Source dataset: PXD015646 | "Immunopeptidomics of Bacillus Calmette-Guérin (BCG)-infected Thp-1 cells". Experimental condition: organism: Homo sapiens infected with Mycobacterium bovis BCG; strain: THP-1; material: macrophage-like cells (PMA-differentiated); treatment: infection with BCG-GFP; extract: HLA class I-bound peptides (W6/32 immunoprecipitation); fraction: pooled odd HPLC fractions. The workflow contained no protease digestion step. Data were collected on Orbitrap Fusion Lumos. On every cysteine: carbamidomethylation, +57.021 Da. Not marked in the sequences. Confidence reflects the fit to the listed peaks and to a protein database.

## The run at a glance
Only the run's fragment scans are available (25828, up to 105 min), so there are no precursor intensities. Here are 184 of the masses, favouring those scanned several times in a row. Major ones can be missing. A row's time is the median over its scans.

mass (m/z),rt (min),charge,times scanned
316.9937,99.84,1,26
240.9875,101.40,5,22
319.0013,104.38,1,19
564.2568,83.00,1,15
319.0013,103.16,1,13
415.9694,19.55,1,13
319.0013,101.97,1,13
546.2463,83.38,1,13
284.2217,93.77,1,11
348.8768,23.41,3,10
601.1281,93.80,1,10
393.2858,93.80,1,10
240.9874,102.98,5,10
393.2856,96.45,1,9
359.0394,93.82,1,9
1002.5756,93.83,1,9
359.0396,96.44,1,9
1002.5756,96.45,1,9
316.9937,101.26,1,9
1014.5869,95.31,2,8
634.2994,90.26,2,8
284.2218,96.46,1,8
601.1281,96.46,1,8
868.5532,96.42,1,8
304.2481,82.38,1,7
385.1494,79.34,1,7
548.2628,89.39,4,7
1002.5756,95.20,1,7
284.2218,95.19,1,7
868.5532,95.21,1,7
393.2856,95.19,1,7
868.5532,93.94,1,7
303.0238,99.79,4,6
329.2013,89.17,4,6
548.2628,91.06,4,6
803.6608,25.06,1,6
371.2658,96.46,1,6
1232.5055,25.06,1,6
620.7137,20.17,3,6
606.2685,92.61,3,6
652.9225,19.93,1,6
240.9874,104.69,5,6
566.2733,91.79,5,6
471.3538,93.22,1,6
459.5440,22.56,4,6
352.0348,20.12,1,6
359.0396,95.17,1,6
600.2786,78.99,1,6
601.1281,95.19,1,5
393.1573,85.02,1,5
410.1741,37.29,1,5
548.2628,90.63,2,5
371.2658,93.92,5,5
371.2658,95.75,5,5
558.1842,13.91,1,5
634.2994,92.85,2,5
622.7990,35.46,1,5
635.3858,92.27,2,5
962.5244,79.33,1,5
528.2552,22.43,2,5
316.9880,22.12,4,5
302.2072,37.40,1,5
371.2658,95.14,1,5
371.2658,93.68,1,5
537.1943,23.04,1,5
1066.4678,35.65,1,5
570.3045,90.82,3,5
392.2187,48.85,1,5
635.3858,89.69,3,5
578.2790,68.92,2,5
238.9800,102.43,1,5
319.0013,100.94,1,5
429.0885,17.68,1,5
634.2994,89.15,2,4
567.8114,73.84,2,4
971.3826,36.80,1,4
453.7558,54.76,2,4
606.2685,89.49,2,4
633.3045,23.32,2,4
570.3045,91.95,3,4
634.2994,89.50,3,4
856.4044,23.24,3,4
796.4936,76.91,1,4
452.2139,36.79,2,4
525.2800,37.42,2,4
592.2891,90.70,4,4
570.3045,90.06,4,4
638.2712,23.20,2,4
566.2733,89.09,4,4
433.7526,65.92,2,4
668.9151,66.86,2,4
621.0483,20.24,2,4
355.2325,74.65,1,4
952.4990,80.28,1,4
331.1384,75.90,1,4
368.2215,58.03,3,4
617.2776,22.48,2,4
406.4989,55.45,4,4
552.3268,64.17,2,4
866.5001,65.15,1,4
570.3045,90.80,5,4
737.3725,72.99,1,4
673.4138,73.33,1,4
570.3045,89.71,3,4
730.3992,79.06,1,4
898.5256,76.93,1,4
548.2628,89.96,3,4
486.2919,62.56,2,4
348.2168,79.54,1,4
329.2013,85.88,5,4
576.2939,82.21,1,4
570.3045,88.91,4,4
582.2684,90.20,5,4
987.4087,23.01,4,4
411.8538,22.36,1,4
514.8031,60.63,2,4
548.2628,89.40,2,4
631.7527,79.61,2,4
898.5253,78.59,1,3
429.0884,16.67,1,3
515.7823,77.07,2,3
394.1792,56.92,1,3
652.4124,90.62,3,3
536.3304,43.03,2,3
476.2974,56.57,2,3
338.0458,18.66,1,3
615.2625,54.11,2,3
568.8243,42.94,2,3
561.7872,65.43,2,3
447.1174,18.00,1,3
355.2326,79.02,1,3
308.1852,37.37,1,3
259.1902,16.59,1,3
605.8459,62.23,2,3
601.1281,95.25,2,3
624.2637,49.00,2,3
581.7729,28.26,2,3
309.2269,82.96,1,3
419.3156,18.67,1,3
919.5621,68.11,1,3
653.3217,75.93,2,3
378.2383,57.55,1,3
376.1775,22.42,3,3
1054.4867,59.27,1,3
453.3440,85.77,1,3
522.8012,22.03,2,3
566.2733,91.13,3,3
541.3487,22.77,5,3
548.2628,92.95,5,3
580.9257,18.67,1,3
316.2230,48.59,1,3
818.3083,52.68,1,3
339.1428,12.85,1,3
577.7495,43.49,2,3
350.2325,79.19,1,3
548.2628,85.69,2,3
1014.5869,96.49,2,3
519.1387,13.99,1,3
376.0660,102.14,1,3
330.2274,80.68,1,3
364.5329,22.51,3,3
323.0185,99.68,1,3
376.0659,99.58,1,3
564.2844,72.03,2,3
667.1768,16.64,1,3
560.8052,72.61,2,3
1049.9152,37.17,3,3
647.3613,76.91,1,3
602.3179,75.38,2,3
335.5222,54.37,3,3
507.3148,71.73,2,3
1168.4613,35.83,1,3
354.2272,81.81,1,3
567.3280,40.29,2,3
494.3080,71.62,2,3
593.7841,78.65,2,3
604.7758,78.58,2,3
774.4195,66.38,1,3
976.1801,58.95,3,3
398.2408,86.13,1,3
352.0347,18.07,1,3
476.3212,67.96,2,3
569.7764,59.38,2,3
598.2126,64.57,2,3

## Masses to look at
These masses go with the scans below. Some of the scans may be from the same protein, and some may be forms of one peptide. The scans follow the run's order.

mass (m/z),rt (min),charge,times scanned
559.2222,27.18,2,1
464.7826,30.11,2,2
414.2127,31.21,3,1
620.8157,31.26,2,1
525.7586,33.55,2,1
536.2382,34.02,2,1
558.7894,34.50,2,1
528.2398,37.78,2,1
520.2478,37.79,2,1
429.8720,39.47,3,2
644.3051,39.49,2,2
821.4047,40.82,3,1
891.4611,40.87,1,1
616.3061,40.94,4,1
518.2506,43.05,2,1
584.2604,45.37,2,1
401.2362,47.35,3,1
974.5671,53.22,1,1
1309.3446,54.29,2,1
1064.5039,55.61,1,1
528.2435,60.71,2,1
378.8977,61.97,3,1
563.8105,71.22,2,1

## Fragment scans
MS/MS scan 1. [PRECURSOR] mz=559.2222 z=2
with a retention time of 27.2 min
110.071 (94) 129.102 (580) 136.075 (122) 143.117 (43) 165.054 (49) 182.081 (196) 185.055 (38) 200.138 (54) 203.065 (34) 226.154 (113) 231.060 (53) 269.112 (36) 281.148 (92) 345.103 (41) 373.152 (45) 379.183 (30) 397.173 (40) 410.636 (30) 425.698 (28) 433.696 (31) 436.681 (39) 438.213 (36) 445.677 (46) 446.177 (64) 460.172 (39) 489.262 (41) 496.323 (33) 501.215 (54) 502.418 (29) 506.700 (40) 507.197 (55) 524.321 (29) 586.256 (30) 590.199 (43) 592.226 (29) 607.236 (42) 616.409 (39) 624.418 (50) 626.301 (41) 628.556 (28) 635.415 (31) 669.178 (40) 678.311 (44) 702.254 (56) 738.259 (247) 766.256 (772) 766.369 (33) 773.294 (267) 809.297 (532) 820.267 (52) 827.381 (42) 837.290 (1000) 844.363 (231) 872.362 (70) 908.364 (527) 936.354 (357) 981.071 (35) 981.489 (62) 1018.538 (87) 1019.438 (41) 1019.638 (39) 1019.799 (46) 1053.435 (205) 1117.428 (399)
Match: DDNM[Oxidation]HHAVY
Certainty: 0.99
Source protein: SLAIN motif-containing protein 2 (SLAIN2, Q9P270, Homo sapiens)
Marked peaks:
182.081: y1
281.148: y2
626.301: y5
231.060: b2
345.103: b3
766.256: b6
837.290: b7
936.354: b8
702.254: b6-CH4SO
773.294: b7-CH4SO
820.267: b7-NH3
410.636: b7-NH3^2+
872.362: b8-CH4SO
460.172: b8-NH3^2+
203.065: a2
738.259: a6
809.297: a7
908.364: a8
1117.428: precursor
110.071: imm(H)
136.075: imm(Y)

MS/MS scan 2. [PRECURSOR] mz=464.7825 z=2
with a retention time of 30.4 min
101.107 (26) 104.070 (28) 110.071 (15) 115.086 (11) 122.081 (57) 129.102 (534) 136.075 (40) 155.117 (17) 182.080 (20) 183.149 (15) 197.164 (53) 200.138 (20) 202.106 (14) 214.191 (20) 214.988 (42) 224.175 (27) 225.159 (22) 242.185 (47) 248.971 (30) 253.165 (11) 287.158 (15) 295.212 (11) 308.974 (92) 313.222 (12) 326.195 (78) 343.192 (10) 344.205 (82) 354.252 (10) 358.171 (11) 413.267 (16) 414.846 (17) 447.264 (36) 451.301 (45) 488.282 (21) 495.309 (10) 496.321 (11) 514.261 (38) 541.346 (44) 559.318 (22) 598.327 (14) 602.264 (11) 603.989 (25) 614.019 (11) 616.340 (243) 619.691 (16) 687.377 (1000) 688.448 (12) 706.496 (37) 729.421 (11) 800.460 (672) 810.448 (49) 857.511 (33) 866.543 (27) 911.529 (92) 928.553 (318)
Match: KLAGALREA
Certainty: 0.98
Source protein: Homer protein homolog 3 (HOMER3, Q9NSC5, Homo sapiens)
Marked peaks:
488.282: y4
559.318: y5
616.340: y6
687.377: y7
800.460: y8
242.185: b2
313.222: b3
358.171: y3-NH3
598.327: y6-H2O
224.175: b2-H2O
225.159: b2-NH3
295.212: b3-H2O
101.107: a1
214.191: a2
928.553: precursor

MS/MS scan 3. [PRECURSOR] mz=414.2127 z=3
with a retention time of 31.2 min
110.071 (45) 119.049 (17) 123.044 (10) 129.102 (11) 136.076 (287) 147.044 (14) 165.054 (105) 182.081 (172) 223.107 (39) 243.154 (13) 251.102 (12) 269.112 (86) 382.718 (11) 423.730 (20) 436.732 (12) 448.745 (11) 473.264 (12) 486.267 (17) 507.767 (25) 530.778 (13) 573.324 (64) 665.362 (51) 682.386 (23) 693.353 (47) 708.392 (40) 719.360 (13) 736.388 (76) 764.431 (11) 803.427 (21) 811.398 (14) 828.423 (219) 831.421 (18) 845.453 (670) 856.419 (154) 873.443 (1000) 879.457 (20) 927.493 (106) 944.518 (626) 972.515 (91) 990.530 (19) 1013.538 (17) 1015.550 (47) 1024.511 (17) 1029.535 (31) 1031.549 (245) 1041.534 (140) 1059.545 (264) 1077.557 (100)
Match: YPRRYHVSY
Certainty: 0.99
Source protein: Mitogen-activated protein kinase kinase kinase 2 (MAP3K2, Q9Y2U5, Homo sapiens)
Marked peaks:
182.081: y1
269.112: y2
1077.557: y8
573.324: b4
736.388: b5
873.443: b6
972.515: b7
1059.545: b8
251.102: y2-H2O
719.360: b5-NH3
856.419: b6-NH3
1041.534: b8-H2O
708.392: a5
845.453: a6
944.518: a7
1031.549: a8
110.071: imm(H)
136.076: imm(Y)

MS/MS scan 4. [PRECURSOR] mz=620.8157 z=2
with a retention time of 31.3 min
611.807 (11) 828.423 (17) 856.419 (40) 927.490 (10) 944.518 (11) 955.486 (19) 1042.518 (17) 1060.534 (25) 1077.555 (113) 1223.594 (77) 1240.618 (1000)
Match: YPRRYHVSY
Certainty: 0.60
Next best: something unlisted (confidence 0.40)
Source protein: Mitogen-activated protein kinase kinase kinase 2 (MAP3K2, Q9Y2U5, Homo sapiens), if the peptide is right
Marked peaks:
1077.555: y8
1060.534: y8-NH3
856.419: b6-NH3
955.486: b7-NH3
1042.518: b8-NH3
611.807: precursor-H2O^2+
1240.618: precursor

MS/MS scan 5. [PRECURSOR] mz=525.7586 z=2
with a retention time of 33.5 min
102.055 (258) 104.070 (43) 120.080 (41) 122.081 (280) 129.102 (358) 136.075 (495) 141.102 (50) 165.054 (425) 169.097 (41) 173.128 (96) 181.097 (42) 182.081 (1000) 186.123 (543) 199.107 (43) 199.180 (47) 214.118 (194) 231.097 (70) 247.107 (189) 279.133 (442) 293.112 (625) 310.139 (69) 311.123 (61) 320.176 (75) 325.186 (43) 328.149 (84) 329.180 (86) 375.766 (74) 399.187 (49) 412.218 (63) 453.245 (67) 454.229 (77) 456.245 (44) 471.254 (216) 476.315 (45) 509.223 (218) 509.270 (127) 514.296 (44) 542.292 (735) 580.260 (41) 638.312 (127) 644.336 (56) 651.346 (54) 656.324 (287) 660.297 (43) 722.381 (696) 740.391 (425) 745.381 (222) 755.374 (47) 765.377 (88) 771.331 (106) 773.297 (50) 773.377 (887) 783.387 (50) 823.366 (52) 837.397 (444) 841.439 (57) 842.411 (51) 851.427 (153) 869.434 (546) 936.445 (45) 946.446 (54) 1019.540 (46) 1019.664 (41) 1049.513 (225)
Match: NVKEAPTEY
Certainty: 0.99
Source protein: B- and T-lymphocyte attenuator (BTLA, Q7Z6A9, Homo sapiens)
Marked peaks:
182.081: y1
311.123: y2
509.223: y4
580.260: y5
837.397: y7
214.118: b2
471.254: b4
542.292: b5
320.176: b6^2+
740.391: b7
869.434: b8
293.112: y2-H2O
325.186: b3-NH3
453.245: b4-H2O
454.229: b4-NH3
722.381: b7-H2O
851.427: b8-H2O
186.123: a2
514.296: a5
841.439: a8
141.102: internal-AP-CO
169.097: internal-AP
181.097: internal-PT-H2O
199.107: internal-PT
231.097: internal-TE
310.139: internal-PTE-H2O
328.149: internal-PTE
329.180: internal-KEA
399.187: internal-EAPT
102.055: imm(E)
136.075: imm(Y)

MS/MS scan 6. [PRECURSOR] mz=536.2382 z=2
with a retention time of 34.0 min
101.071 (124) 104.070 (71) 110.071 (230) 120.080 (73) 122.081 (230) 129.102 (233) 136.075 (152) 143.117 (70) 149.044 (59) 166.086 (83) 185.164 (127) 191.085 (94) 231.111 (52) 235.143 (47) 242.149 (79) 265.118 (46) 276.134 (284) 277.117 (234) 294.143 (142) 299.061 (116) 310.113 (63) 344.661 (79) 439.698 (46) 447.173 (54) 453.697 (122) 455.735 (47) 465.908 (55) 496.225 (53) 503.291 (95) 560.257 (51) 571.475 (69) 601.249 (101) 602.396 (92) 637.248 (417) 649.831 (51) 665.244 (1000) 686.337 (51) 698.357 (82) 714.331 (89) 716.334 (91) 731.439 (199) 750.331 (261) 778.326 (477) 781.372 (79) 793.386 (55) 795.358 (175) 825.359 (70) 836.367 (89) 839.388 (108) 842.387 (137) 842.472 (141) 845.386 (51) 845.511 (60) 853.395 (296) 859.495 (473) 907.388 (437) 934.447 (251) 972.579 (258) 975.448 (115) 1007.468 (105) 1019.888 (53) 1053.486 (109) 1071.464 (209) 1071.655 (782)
Match: M[Oxidation]AHDGHIQF
Certainty: 0.99
Source protein: Zinc finger SWIM domain-containing protein 6 (ZSWIM6, Q9HCJ5, Homo sapiens)
Marked peaks:
166.086: y1
294.143: y2
716.334: y6
853.395: y7
665.244: b6
778.326: b7
453.697: b8^2+
276.134: y2-H2O
277.117: y2-NH3
836.367: y7-NH3
601.249: b6-CH4SO
714.331: b7-CH4SO
842.387: b8-CH4SO
191.085: a2
637.248: a6
750.331: a7
1071.464: precursor
310.113: internal-HDG
447.173: internal-HDGH
101.071: imm(Q)
110.071: imm(H)
120.080: imm(F)

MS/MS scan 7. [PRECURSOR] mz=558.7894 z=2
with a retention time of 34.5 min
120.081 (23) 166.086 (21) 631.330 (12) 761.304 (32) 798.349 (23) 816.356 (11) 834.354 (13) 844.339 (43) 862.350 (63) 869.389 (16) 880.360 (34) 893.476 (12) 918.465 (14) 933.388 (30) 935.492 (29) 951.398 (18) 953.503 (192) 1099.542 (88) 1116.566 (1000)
Match: PPPGHGVHRY
Certainty: 0.60
Next best: something unlisted (confidence 0.40)
Source protein: Conserved protein of uncharacterized function, TB18.6 (TB18, A0A045JPS4, Mycobacterium tuberculosis), if the peptide is right
Marked peaks:
631.330: y5
935.492: b9
918.465: b9-NH3
1116.566: precursor

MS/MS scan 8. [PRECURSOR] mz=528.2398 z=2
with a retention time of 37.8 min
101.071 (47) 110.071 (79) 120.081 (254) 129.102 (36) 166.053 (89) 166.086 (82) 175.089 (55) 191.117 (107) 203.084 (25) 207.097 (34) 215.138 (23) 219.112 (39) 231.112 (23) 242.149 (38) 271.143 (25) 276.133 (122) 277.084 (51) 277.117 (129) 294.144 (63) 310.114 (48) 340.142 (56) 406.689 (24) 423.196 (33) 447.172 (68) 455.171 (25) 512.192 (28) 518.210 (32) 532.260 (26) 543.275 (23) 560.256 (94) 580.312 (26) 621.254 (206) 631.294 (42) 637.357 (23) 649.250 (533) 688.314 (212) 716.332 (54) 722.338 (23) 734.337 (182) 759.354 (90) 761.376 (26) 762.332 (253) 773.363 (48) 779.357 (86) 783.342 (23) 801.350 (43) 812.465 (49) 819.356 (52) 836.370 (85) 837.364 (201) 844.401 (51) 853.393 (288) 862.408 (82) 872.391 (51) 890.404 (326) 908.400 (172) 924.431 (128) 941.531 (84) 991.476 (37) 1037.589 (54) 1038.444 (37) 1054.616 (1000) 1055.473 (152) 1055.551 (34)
Against scan 6, the neutral mass is about 16.00 Da lighter. Recurring here: scan 6's y1, y2, y6 and y7. Shifted by that mass: scan 6's b6 to 649.250, b7 to 762.332.
Match: MAHDGHIQF
Certainty: 0.99
Source protein: Zinc finger SWIM domain-containing protein 6 (ZSWIM6, Q9HCJ5, Homo sapiens)
Marked peaks:
166.086: y1
294.144: y2
716.332: y6
853.393: y7
924.431: y8
203.084: b2
340.142: b3
455.171: b4
512.192: b5
649.250: b6
762.332: b7
276.133: y2-H2O
277.117: y2-NH3
836.370: y7-NH3
175.089: a2
621.254: a6
734.337: a7
1055.473: precursor
310.114: internal-HDG
423.196: internal-DGHI
447.172: internal-HDGH
101.071: imm(Q)
110.071: imm(H)
120.081: imm(F)

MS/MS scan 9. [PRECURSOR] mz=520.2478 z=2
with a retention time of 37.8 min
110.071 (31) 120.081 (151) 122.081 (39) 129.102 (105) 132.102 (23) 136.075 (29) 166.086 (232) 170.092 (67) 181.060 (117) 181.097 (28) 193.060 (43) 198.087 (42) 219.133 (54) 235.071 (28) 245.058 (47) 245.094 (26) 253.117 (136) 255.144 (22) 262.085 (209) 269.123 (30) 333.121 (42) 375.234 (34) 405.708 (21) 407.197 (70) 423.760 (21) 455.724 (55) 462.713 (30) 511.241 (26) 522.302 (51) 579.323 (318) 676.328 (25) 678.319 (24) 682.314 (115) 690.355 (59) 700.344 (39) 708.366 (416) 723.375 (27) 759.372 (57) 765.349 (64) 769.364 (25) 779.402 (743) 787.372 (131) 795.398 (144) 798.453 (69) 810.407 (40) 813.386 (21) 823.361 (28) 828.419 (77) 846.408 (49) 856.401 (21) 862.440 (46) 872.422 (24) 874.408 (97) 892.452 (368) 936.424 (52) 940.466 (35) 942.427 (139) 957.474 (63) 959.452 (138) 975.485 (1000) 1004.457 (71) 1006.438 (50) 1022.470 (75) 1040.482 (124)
Match: M[Oxidation]PLREGSSF
Certainty: 0.99
Source protein: Transcription cofactor HES-6 (HES6, Q96HZ4, Homo sapiens)
Marked peaks:
166.086: y1
253.117: y2
682.314: y6
795.398: y7
892.452: y8
245.094: b2
700.344: b6
787.372: b7
874.408: b8
181.097: b2-CH4SO
579.323: b5-CH4SO
723.375: b7-CH4SO
769.364: b7-H2O
810.407: b8-CH4SO
856.401: b8-H2O
846.408: a8
511.241: precursor-H2O^2+
120.081: imm(F)

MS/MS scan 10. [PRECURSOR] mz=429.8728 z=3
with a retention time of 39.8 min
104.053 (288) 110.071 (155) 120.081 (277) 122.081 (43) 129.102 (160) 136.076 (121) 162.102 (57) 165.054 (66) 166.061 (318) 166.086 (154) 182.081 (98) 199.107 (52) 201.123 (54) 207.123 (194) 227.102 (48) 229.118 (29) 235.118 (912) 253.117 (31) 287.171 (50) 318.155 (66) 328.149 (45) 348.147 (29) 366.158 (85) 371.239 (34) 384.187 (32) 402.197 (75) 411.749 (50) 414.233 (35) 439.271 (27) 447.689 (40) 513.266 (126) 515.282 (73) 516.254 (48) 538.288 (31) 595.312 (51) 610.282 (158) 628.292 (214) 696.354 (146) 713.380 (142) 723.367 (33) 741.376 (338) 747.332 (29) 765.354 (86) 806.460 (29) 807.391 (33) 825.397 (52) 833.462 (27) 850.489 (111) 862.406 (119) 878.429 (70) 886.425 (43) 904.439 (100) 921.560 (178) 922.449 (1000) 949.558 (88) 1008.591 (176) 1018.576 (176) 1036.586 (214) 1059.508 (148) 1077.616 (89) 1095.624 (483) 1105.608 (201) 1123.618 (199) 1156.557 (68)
Match: MPHPETGKDLY
Certainty: 0.99
Source protein: Bifunctional 3'-phosphoadenosine 5'-phosphosulfate synthase 1 (PAPSS1, O43252, Homo sapiens)
Marked peaks:
182.081: y1
538.288: y4
595.312: y5
696.354: y6
825.397: y7
922.449: y8
1059.508: y9
1156.557: y10
366.158: b3
807.391: y7-H2O
904.439: y8-H2O
348.147: b3-H2O
287.171: internal-TGK
328.149: internal-PET
402.197: internal-TGKD
414.233: internal-GKDL
513.266: internal-PETGK
628.292: internal-PETGKD
104.053: imm(M)
110.071: imm(H)
136.076: imm(Y)

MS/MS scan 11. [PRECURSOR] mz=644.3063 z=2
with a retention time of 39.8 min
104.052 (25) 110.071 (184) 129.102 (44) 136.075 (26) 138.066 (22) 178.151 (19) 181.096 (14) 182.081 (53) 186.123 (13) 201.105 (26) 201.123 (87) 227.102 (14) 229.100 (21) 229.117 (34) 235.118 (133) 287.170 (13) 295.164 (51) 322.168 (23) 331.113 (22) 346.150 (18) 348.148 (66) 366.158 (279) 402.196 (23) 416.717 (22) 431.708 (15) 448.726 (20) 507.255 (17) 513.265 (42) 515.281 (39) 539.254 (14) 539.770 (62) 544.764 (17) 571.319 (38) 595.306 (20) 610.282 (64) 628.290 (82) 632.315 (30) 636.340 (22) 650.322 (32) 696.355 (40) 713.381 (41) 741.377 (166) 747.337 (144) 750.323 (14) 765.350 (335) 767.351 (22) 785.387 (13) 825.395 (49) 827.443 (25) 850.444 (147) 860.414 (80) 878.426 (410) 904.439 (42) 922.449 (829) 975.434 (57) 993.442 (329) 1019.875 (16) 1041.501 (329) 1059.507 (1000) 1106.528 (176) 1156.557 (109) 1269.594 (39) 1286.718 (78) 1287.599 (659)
Same neutral mass as scan 10, in a different charge state and at about the same time. Recurring here: that scan's b3, y1, y5, y6, y7, y8, y9 and y10.
Match: MPHPETGKDLY
Certainty: 0.99
Source protein: Bifunctional 3'-phosphoadenosine 5'-phosphosulfate synthase 1 (PAPSS1, O43252, Homo sapiens)
Marked peaks:
182.081: y1
295.164: y2
595.306: y5
696.355: y6
825.395: y7
922.449: y8
1059.507: y9
1156.557: y10
229.100: b2
366.158: b3
750.323: b7
993.442: b9
1106.528: b10
904.439: y8-H2O
1041.501: y9-H2O
348.148: b3-H2O
975.434: b9-H2O
544.764: b10-H2O^2+
201.105: a2
1287.599: precursor
186.123: internal-GK
201.123: internal-DL-CO
227.102: internal-PE
229.117: internal-DL
235.118: internal-PH
287.170: internal-TGK
402.196: internal-TGKD
513.265: internal-PETGK
628.290: internal-PETGKD
104.052: imm(M)
110.071: imm(H)
136.075: imm(Y)

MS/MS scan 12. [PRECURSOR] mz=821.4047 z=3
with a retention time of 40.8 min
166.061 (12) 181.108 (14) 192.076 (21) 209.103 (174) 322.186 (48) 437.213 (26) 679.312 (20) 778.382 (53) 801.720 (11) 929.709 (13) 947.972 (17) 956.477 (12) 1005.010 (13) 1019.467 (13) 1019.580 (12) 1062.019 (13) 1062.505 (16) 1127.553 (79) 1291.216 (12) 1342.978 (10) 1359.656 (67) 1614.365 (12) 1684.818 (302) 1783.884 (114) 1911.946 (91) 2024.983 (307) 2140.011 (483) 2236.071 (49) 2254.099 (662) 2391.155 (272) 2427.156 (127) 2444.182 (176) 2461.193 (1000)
Match: AHLDNQVPVESPRAISRTNEND
Certainty: 0.90
Source protein: Small ribosomal subunit protein mS29 (DAP3, P51398, Homo sapiens)
Marked peaks:
1019.467: y9
1359.656: y12
1684.818: y15
1783.884: y16
1911.946: y17
956.477: y17^2+
2254.099: y20
1127.553: y20^2+
2391.155: y21
209.103: b2
322.186: b3
437.213: b4
679.312: b6
778.382: b7
1062.505: y19-NH3^2+
2236.071: y20-H2O
181.108: a2

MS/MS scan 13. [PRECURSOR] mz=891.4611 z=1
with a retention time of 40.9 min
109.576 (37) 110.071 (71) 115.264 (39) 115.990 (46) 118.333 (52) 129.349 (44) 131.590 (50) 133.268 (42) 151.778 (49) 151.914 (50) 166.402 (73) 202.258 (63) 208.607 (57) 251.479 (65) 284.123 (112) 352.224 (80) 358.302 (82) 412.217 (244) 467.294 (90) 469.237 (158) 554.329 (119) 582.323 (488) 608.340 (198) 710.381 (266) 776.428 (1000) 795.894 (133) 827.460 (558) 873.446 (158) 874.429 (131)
Match: DPAKGIQY
Certainty: 0.99
Source protein: Cytohesin-4 (CYTH4, Q9UIA0, Homo sapiens)
Marked peaks:
608.340: y5
776.428: y7
284.123: b3
412.217: b4
469.237: b5
582.323: b6
710.381: b7
554.329: a6
873.446: precursor-H2O
874.429: precursor-NH3
467.294: internal-PAKGI

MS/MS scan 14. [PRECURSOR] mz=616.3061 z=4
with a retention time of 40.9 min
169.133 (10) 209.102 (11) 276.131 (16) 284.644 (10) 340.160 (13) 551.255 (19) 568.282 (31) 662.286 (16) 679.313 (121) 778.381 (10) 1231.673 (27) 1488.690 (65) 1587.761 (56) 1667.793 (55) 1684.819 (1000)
The same neutral mass as scan 12, at another charge and at about the same time. Recurring here: scan 12's b2, b6, b7 and y15.
Match: AHLDNQVPVESPRAISRTNEND
Certainty: 0.90
Source protein: Small ribosomal subunit protein mS29 (DAP3, P51398, Homo sapiens)
Marked peaks:
1488.690: y13
1587.761: y14
1684.819: y15
209.102: b2
551.255: b5
276.131: b5^2+
679.313: b6
340.160: b6^2+
778.381: b7
1667.793: y15-NH3
662.286: b6-NH3

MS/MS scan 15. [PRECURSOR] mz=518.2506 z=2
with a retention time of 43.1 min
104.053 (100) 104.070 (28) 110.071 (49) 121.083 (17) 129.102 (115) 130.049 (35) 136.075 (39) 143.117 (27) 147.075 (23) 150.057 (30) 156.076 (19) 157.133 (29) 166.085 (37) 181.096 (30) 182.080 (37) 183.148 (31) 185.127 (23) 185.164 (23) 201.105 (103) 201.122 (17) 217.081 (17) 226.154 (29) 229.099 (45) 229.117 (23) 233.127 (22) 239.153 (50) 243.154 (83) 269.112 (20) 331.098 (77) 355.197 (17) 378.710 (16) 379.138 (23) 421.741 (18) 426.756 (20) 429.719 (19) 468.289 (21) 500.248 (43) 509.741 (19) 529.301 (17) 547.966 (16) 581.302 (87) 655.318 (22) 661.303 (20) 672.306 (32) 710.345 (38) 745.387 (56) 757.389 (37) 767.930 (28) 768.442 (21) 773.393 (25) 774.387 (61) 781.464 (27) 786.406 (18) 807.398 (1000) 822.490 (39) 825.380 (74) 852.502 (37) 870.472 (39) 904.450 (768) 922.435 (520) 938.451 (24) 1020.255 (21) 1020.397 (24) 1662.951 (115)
Match: MPPEARTSF
Certainty: 0.99
Source protein: YY1-associated protein 1 (YY1AP1, Q9H869, Homo sapiens)
Marked peaks:
166.085: y1
581.302: y5
710.345: y6
807.398: y7
904.450: y8
229.099: b2
201.105: a2
104.053: imm(M)

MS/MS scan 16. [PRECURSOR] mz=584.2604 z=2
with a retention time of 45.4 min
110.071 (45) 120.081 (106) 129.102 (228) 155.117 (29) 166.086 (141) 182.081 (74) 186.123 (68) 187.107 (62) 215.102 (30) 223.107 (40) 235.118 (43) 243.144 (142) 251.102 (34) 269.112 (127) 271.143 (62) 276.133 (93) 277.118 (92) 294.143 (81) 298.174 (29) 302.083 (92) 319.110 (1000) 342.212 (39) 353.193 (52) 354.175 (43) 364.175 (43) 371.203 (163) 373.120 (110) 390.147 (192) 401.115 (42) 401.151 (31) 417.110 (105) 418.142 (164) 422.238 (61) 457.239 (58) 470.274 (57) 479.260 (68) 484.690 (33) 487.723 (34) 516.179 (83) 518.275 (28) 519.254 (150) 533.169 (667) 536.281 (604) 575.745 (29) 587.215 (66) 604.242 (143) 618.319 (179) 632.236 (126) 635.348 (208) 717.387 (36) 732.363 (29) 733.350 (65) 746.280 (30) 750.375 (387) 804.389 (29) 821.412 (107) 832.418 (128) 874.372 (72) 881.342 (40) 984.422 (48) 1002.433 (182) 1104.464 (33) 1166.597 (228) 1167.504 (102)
Match: no reliable match

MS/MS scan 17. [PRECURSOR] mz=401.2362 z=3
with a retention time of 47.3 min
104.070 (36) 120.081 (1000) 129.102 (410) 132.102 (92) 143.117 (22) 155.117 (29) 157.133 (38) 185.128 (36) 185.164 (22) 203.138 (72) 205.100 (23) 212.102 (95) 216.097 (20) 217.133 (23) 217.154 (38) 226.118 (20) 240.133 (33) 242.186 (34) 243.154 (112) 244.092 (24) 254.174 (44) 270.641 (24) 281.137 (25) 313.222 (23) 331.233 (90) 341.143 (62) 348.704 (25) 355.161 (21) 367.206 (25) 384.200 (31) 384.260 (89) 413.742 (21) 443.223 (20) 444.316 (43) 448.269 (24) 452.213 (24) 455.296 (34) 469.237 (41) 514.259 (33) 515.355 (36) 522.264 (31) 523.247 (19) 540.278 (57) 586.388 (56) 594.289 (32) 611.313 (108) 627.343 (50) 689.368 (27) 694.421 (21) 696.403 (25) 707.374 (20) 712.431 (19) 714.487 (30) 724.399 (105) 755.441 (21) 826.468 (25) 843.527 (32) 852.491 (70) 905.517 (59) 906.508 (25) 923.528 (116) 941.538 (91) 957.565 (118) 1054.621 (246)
Match: FPNEKAAIKAL
Certainty: 0.99
Source protein: RNA-binding region-containing protein 3 (RNPC3, Q96LT9, Homo sapiens)
Marked peaks:
132.102: y1
203.138: y2
331.233: y3
444.316: y4
515.355: y5
586.388: y6
714.487: y7
843.527: y8
957.565: y9
1054.621: y10
185.128: y2-H2O
313.222: y3-H2O
217.133: a2
212.102: internal-PN
216.097: internal-NE-CO
242.186: internal-IK
244.092: internal-NE
341.143: internal-PNE
384.260: internal-KAAI
443.223: internal-NEKA
469.237: internal-PNEK
540.278: internal-PNEKA
611.313: internal-PNEKAA
120.081: imm(F)

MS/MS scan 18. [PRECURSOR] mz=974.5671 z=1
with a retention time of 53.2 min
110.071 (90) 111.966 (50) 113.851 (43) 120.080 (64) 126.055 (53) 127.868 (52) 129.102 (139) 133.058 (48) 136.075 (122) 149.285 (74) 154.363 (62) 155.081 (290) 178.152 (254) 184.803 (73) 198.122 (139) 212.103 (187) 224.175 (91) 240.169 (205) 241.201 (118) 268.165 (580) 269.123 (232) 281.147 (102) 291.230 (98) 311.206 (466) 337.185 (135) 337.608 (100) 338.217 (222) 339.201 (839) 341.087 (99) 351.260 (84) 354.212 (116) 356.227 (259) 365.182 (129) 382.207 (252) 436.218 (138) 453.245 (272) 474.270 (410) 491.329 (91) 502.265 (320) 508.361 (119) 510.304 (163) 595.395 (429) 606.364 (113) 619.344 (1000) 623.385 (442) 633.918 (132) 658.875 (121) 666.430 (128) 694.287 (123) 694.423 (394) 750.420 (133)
Match: KLNPGIAYV
Certainty: 0.99
Source protein: TBC1 domain family member 13 (TBC1D13, Q9NVG8, Homo sapiens)
Marked peaks:
281.147: y2
619.344: y6
356.227: b3
510.304: b5
623.385: b6
694.423: b7
606.364: b6-NH3
595.395: a6
666.430: a7
268.165: internal-PGI
269.123: internal-NPG
339.201: internal-PGIA
382.207: internal-LNPG
502.265: internal-PGIAY
136.075: imm(Y)

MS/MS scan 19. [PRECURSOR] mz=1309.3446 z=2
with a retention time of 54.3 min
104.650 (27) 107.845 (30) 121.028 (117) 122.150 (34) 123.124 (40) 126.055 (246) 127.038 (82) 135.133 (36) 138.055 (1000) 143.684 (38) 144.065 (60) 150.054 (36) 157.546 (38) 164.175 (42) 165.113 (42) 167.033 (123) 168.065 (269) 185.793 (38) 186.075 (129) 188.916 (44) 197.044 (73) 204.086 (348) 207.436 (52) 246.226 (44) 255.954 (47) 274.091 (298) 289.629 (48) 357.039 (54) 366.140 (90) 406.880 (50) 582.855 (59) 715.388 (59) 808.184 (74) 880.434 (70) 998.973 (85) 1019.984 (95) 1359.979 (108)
Match: unassigned

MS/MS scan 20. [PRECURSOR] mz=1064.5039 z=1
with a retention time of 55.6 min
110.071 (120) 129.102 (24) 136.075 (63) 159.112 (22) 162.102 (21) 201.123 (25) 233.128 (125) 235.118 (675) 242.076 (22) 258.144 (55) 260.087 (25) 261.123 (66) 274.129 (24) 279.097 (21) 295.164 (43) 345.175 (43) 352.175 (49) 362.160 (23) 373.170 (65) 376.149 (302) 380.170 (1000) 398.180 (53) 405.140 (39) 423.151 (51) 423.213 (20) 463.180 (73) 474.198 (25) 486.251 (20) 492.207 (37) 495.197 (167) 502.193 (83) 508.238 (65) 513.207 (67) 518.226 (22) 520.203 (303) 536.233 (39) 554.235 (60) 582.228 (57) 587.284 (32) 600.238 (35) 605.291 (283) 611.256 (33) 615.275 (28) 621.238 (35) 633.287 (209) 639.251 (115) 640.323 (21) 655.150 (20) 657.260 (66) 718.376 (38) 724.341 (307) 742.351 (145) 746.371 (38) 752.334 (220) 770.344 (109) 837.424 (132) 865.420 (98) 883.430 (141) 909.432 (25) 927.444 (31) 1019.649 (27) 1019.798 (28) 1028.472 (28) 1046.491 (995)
Match: HPYDSGIIY
Certainty: 0.99
Source protein: RecQ-like DNA helicase BLM (BLM, P54132, Homo sapiens)
Marked peaks:
295.164: y2
927.444: y8
235.118: b2
398.180: b3
513.207: b4
600.238: b5
657.260: b6
770.344: b7
883.430: b8
909.432: y8-H2O
495.197: b4-H2O
582.228: b5-H2O
639.251: b6-H2O
752.334: b7-H2O
865.420: b8-H2O
742.351: a7
1046.491: precursor-H2O
233.128: internal-PY-CO
242.076: internal-DSG-H2O
258.144: internal-SGI
260.087: internal-DSG
261.123: internal-PY
279.097: internal-YD
373.170: internal-DSGI
376.149: internal-PYD
423.151: internal-YDSG
463.180: internal-PYDS
520.203: internal-PYDSG
633.287: internal-PYDSGI
110.071: imm(H)
136.075: imm(Y)

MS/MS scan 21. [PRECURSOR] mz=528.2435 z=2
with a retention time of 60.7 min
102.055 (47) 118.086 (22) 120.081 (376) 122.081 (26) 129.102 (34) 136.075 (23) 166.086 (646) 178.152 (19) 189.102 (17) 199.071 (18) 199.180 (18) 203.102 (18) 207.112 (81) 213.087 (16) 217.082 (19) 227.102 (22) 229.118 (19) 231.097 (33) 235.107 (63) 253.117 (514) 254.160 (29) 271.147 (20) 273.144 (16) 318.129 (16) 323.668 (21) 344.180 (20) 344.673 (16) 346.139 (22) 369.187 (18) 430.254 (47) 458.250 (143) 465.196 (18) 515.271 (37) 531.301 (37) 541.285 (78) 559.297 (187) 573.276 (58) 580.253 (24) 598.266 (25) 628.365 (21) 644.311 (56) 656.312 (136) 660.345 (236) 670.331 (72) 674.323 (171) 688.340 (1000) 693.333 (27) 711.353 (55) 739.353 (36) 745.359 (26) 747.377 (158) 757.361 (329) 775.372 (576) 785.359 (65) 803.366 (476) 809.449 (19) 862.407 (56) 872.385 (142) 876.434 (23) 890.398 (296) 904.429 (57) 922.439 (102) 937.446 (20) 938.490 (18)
Match: DPRGFTESF
Certainty: 0.99
Source protein: General transcription factor 3C polypeptide 1 (GTF3C1, Q12789, Homo sapiens)
Marked peaks:
166.086: y1
253.117: y2
213.087: b2
369.187: b3
573.276: b5
674.323: b6
803.366: b7
890.398: b8
235.107: y2-H2O
465.196: y4-H2O
922.439: y8-H2O
656.312: b6-H2O
785.359: b7-H2O
872.385: b8-H2O
775.372: a7
862.407: a8
199.071: internal-ES-H2O
203.102: internal-TE-CO
217.082: internal-ES
231.097: internal-TE
254.160: internal-PR
318.129: internal-TES
458.250: internal-PRGF
559.297: internal-PRGFT
688.340: internal-PRGFTE
102.055: imm(E)
120.081: imm(F)

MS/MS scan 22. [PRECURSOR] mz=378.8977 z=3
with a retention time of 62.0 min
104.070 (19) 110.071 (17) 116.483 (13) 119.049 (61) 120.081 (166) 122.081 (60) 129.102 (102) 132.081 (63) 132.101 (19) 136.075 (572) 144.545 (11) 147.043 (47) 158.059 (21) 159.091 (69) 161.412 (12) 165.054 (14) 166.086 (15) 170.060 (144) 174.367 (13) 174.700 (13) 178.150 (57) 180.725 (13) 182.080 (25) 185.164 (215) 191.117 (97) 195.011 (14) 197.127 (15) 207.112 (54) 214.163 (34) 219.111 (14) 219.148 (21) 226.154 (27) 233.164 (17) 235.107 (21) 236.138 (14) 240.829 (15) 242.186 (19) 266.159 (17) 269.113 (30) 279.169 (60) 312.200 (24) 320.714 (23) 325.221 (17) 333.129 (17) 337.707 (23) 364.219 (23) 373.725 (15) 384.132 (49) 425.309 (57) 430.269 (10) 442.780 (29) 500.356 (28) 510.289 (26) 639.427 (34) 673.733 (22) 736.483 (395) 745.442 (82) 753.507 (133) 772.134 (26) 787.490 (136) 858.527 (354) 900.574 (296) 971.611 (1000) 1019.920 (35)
Match: YAFPRVRII
Certainty: 0.90
Source protein: Uridine-cytidine kinase-like 1 (UCKL1, Q9NWZ5, Homo sapiens)
Marked peaks:
132.101: y1
500.356: y4
753.507: y6
900.574: y7
971.611: y8
235.107: b2
639.427: y5-NH3
736.483: y6-NH3
207.112: a2
191.117: internal-AF-CO
219.111: internal-AF
120.081: imm(F)
136.075: imm(Y)

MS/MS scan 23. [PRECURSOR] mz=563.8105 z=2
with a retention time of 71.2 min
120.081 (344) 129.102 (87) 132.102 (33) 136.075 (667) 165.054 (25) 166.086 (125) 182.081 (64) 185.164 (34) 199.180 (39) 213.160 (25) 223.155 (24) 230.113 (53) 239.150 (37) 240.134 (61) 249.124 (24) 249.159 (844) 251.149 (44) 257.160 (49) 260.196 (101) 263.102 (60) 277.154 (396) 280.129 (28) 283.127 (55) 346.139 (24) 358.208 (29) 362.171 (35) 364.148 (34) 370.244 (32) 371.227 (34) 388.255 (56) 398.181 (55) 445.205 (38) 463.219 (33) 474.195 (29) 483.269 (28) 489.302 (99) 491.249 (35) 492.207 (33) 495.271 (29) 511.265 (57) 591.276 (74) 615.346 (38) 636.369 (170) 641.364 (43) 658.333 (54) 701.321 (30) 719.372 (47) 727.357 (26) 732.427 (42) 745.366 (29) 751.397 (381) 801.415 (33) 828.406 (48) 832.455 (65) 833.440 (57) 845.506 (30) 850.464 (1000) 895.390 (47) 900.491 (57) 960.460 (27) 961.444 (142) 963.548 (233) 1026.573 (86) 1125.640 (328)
Match: YLVDFTQKI
Certainty: 0.99
Source protein: Coiled-coil domain-containing protein 174 (CCDC174, Q6PII3, Homo sapiens)
Marked peaks:
132.102: y1
260.196: y2
388.255: y3
489.302: y4
636.369: y5
751.397: y6
850.464: y7
963.548: y8
277.154: b2
491.249: b4
370.244: y3-H2O
371.227: y3-NH3
832.455: y7-H2O
833.440: y7-NH3
358.208: b3-H2O
249.159: a2
185.164: internal-LV-CO
213.160: internal-LV
230.113: internal-TQ
249.124: internal-FT
257.160: internal-QK
263.102: internal-DF
346.139: internal-DFT-H2O
362.171: internal-VDF
364.148: internal-DFT
463.219: internal-VDFT
492.207: internal-DFTQ
120.081: imm(F)
136.075: imm(Y)

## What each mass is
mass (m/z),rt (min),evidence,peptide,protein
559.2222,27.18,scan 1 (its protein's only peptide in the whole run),DDNM[Oxidation]HHAVY,SLAIN2 (rests on one peptide)
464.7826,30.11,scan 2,KLAGALREA,HOMER3
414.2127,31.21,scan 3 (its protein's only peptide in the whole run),YPRRYHVSY,MAP3K2 (rests on one peptide)
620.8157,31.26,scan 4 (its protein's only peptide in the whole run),YPRRYHVSY (uncertain),"MAP3K2, if the peptide is right (rests on one peptide)"
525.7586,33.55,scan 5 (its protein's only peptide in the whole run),NVKEAPTEY,BTLA (rests on one peptide)
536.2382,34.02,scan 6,M[Oxidation]AHDGHIQF,ZSWIM6
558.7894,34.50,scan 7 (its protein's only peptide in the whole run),PPPGHGVHRY (uncertain),"TB18, if the peptide is right (rests on one peptide)"
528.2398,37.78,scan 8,MAHDGHIQF,ZSWIM6
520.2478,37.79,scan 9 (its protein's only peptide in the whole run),M[Oxidation]PLREGSSF,HES6 (rests on one peptide)
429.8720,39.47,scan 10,MPHPETGKDLY,PAPSS1
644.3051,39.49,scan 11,MPHPETGKDLY,PAPSS1
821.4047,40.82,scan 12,AHLDNQVPVESPRAISRTNEND,DAP3
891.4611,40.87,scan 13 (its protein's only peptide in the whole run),DPAKGIQY,CYTH4 (rests on one peptide)
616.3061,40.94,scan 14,AHLDNQVPVESPRAISRTNEND,DAP3
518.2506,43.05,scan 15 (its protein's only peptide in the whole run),MPPEARTSF,YY1AP1 (rests on one peptide)
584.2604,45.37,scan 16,unassigned,-
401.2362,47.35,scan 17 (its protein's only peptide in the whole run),FPNEKAAIKAL,RNPC3 (rests on one peptide)
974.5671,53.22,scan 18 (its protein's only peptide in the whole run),KLNPGIAYV,TBC1D13 (rests on one peptide)
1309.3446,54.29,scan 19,unassigned,-
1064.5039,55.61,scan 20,HPYDSGIIY,BLM
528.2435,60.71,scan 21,DPRGFTESF,GTF3C1
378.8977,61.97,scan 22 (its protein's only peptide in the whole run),YAFPRVRII,UCKL1 (rests on one peptide)
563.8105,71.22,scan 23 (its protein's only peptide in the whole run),YLVDFTQKI,CCDC174 (rests on one peptide)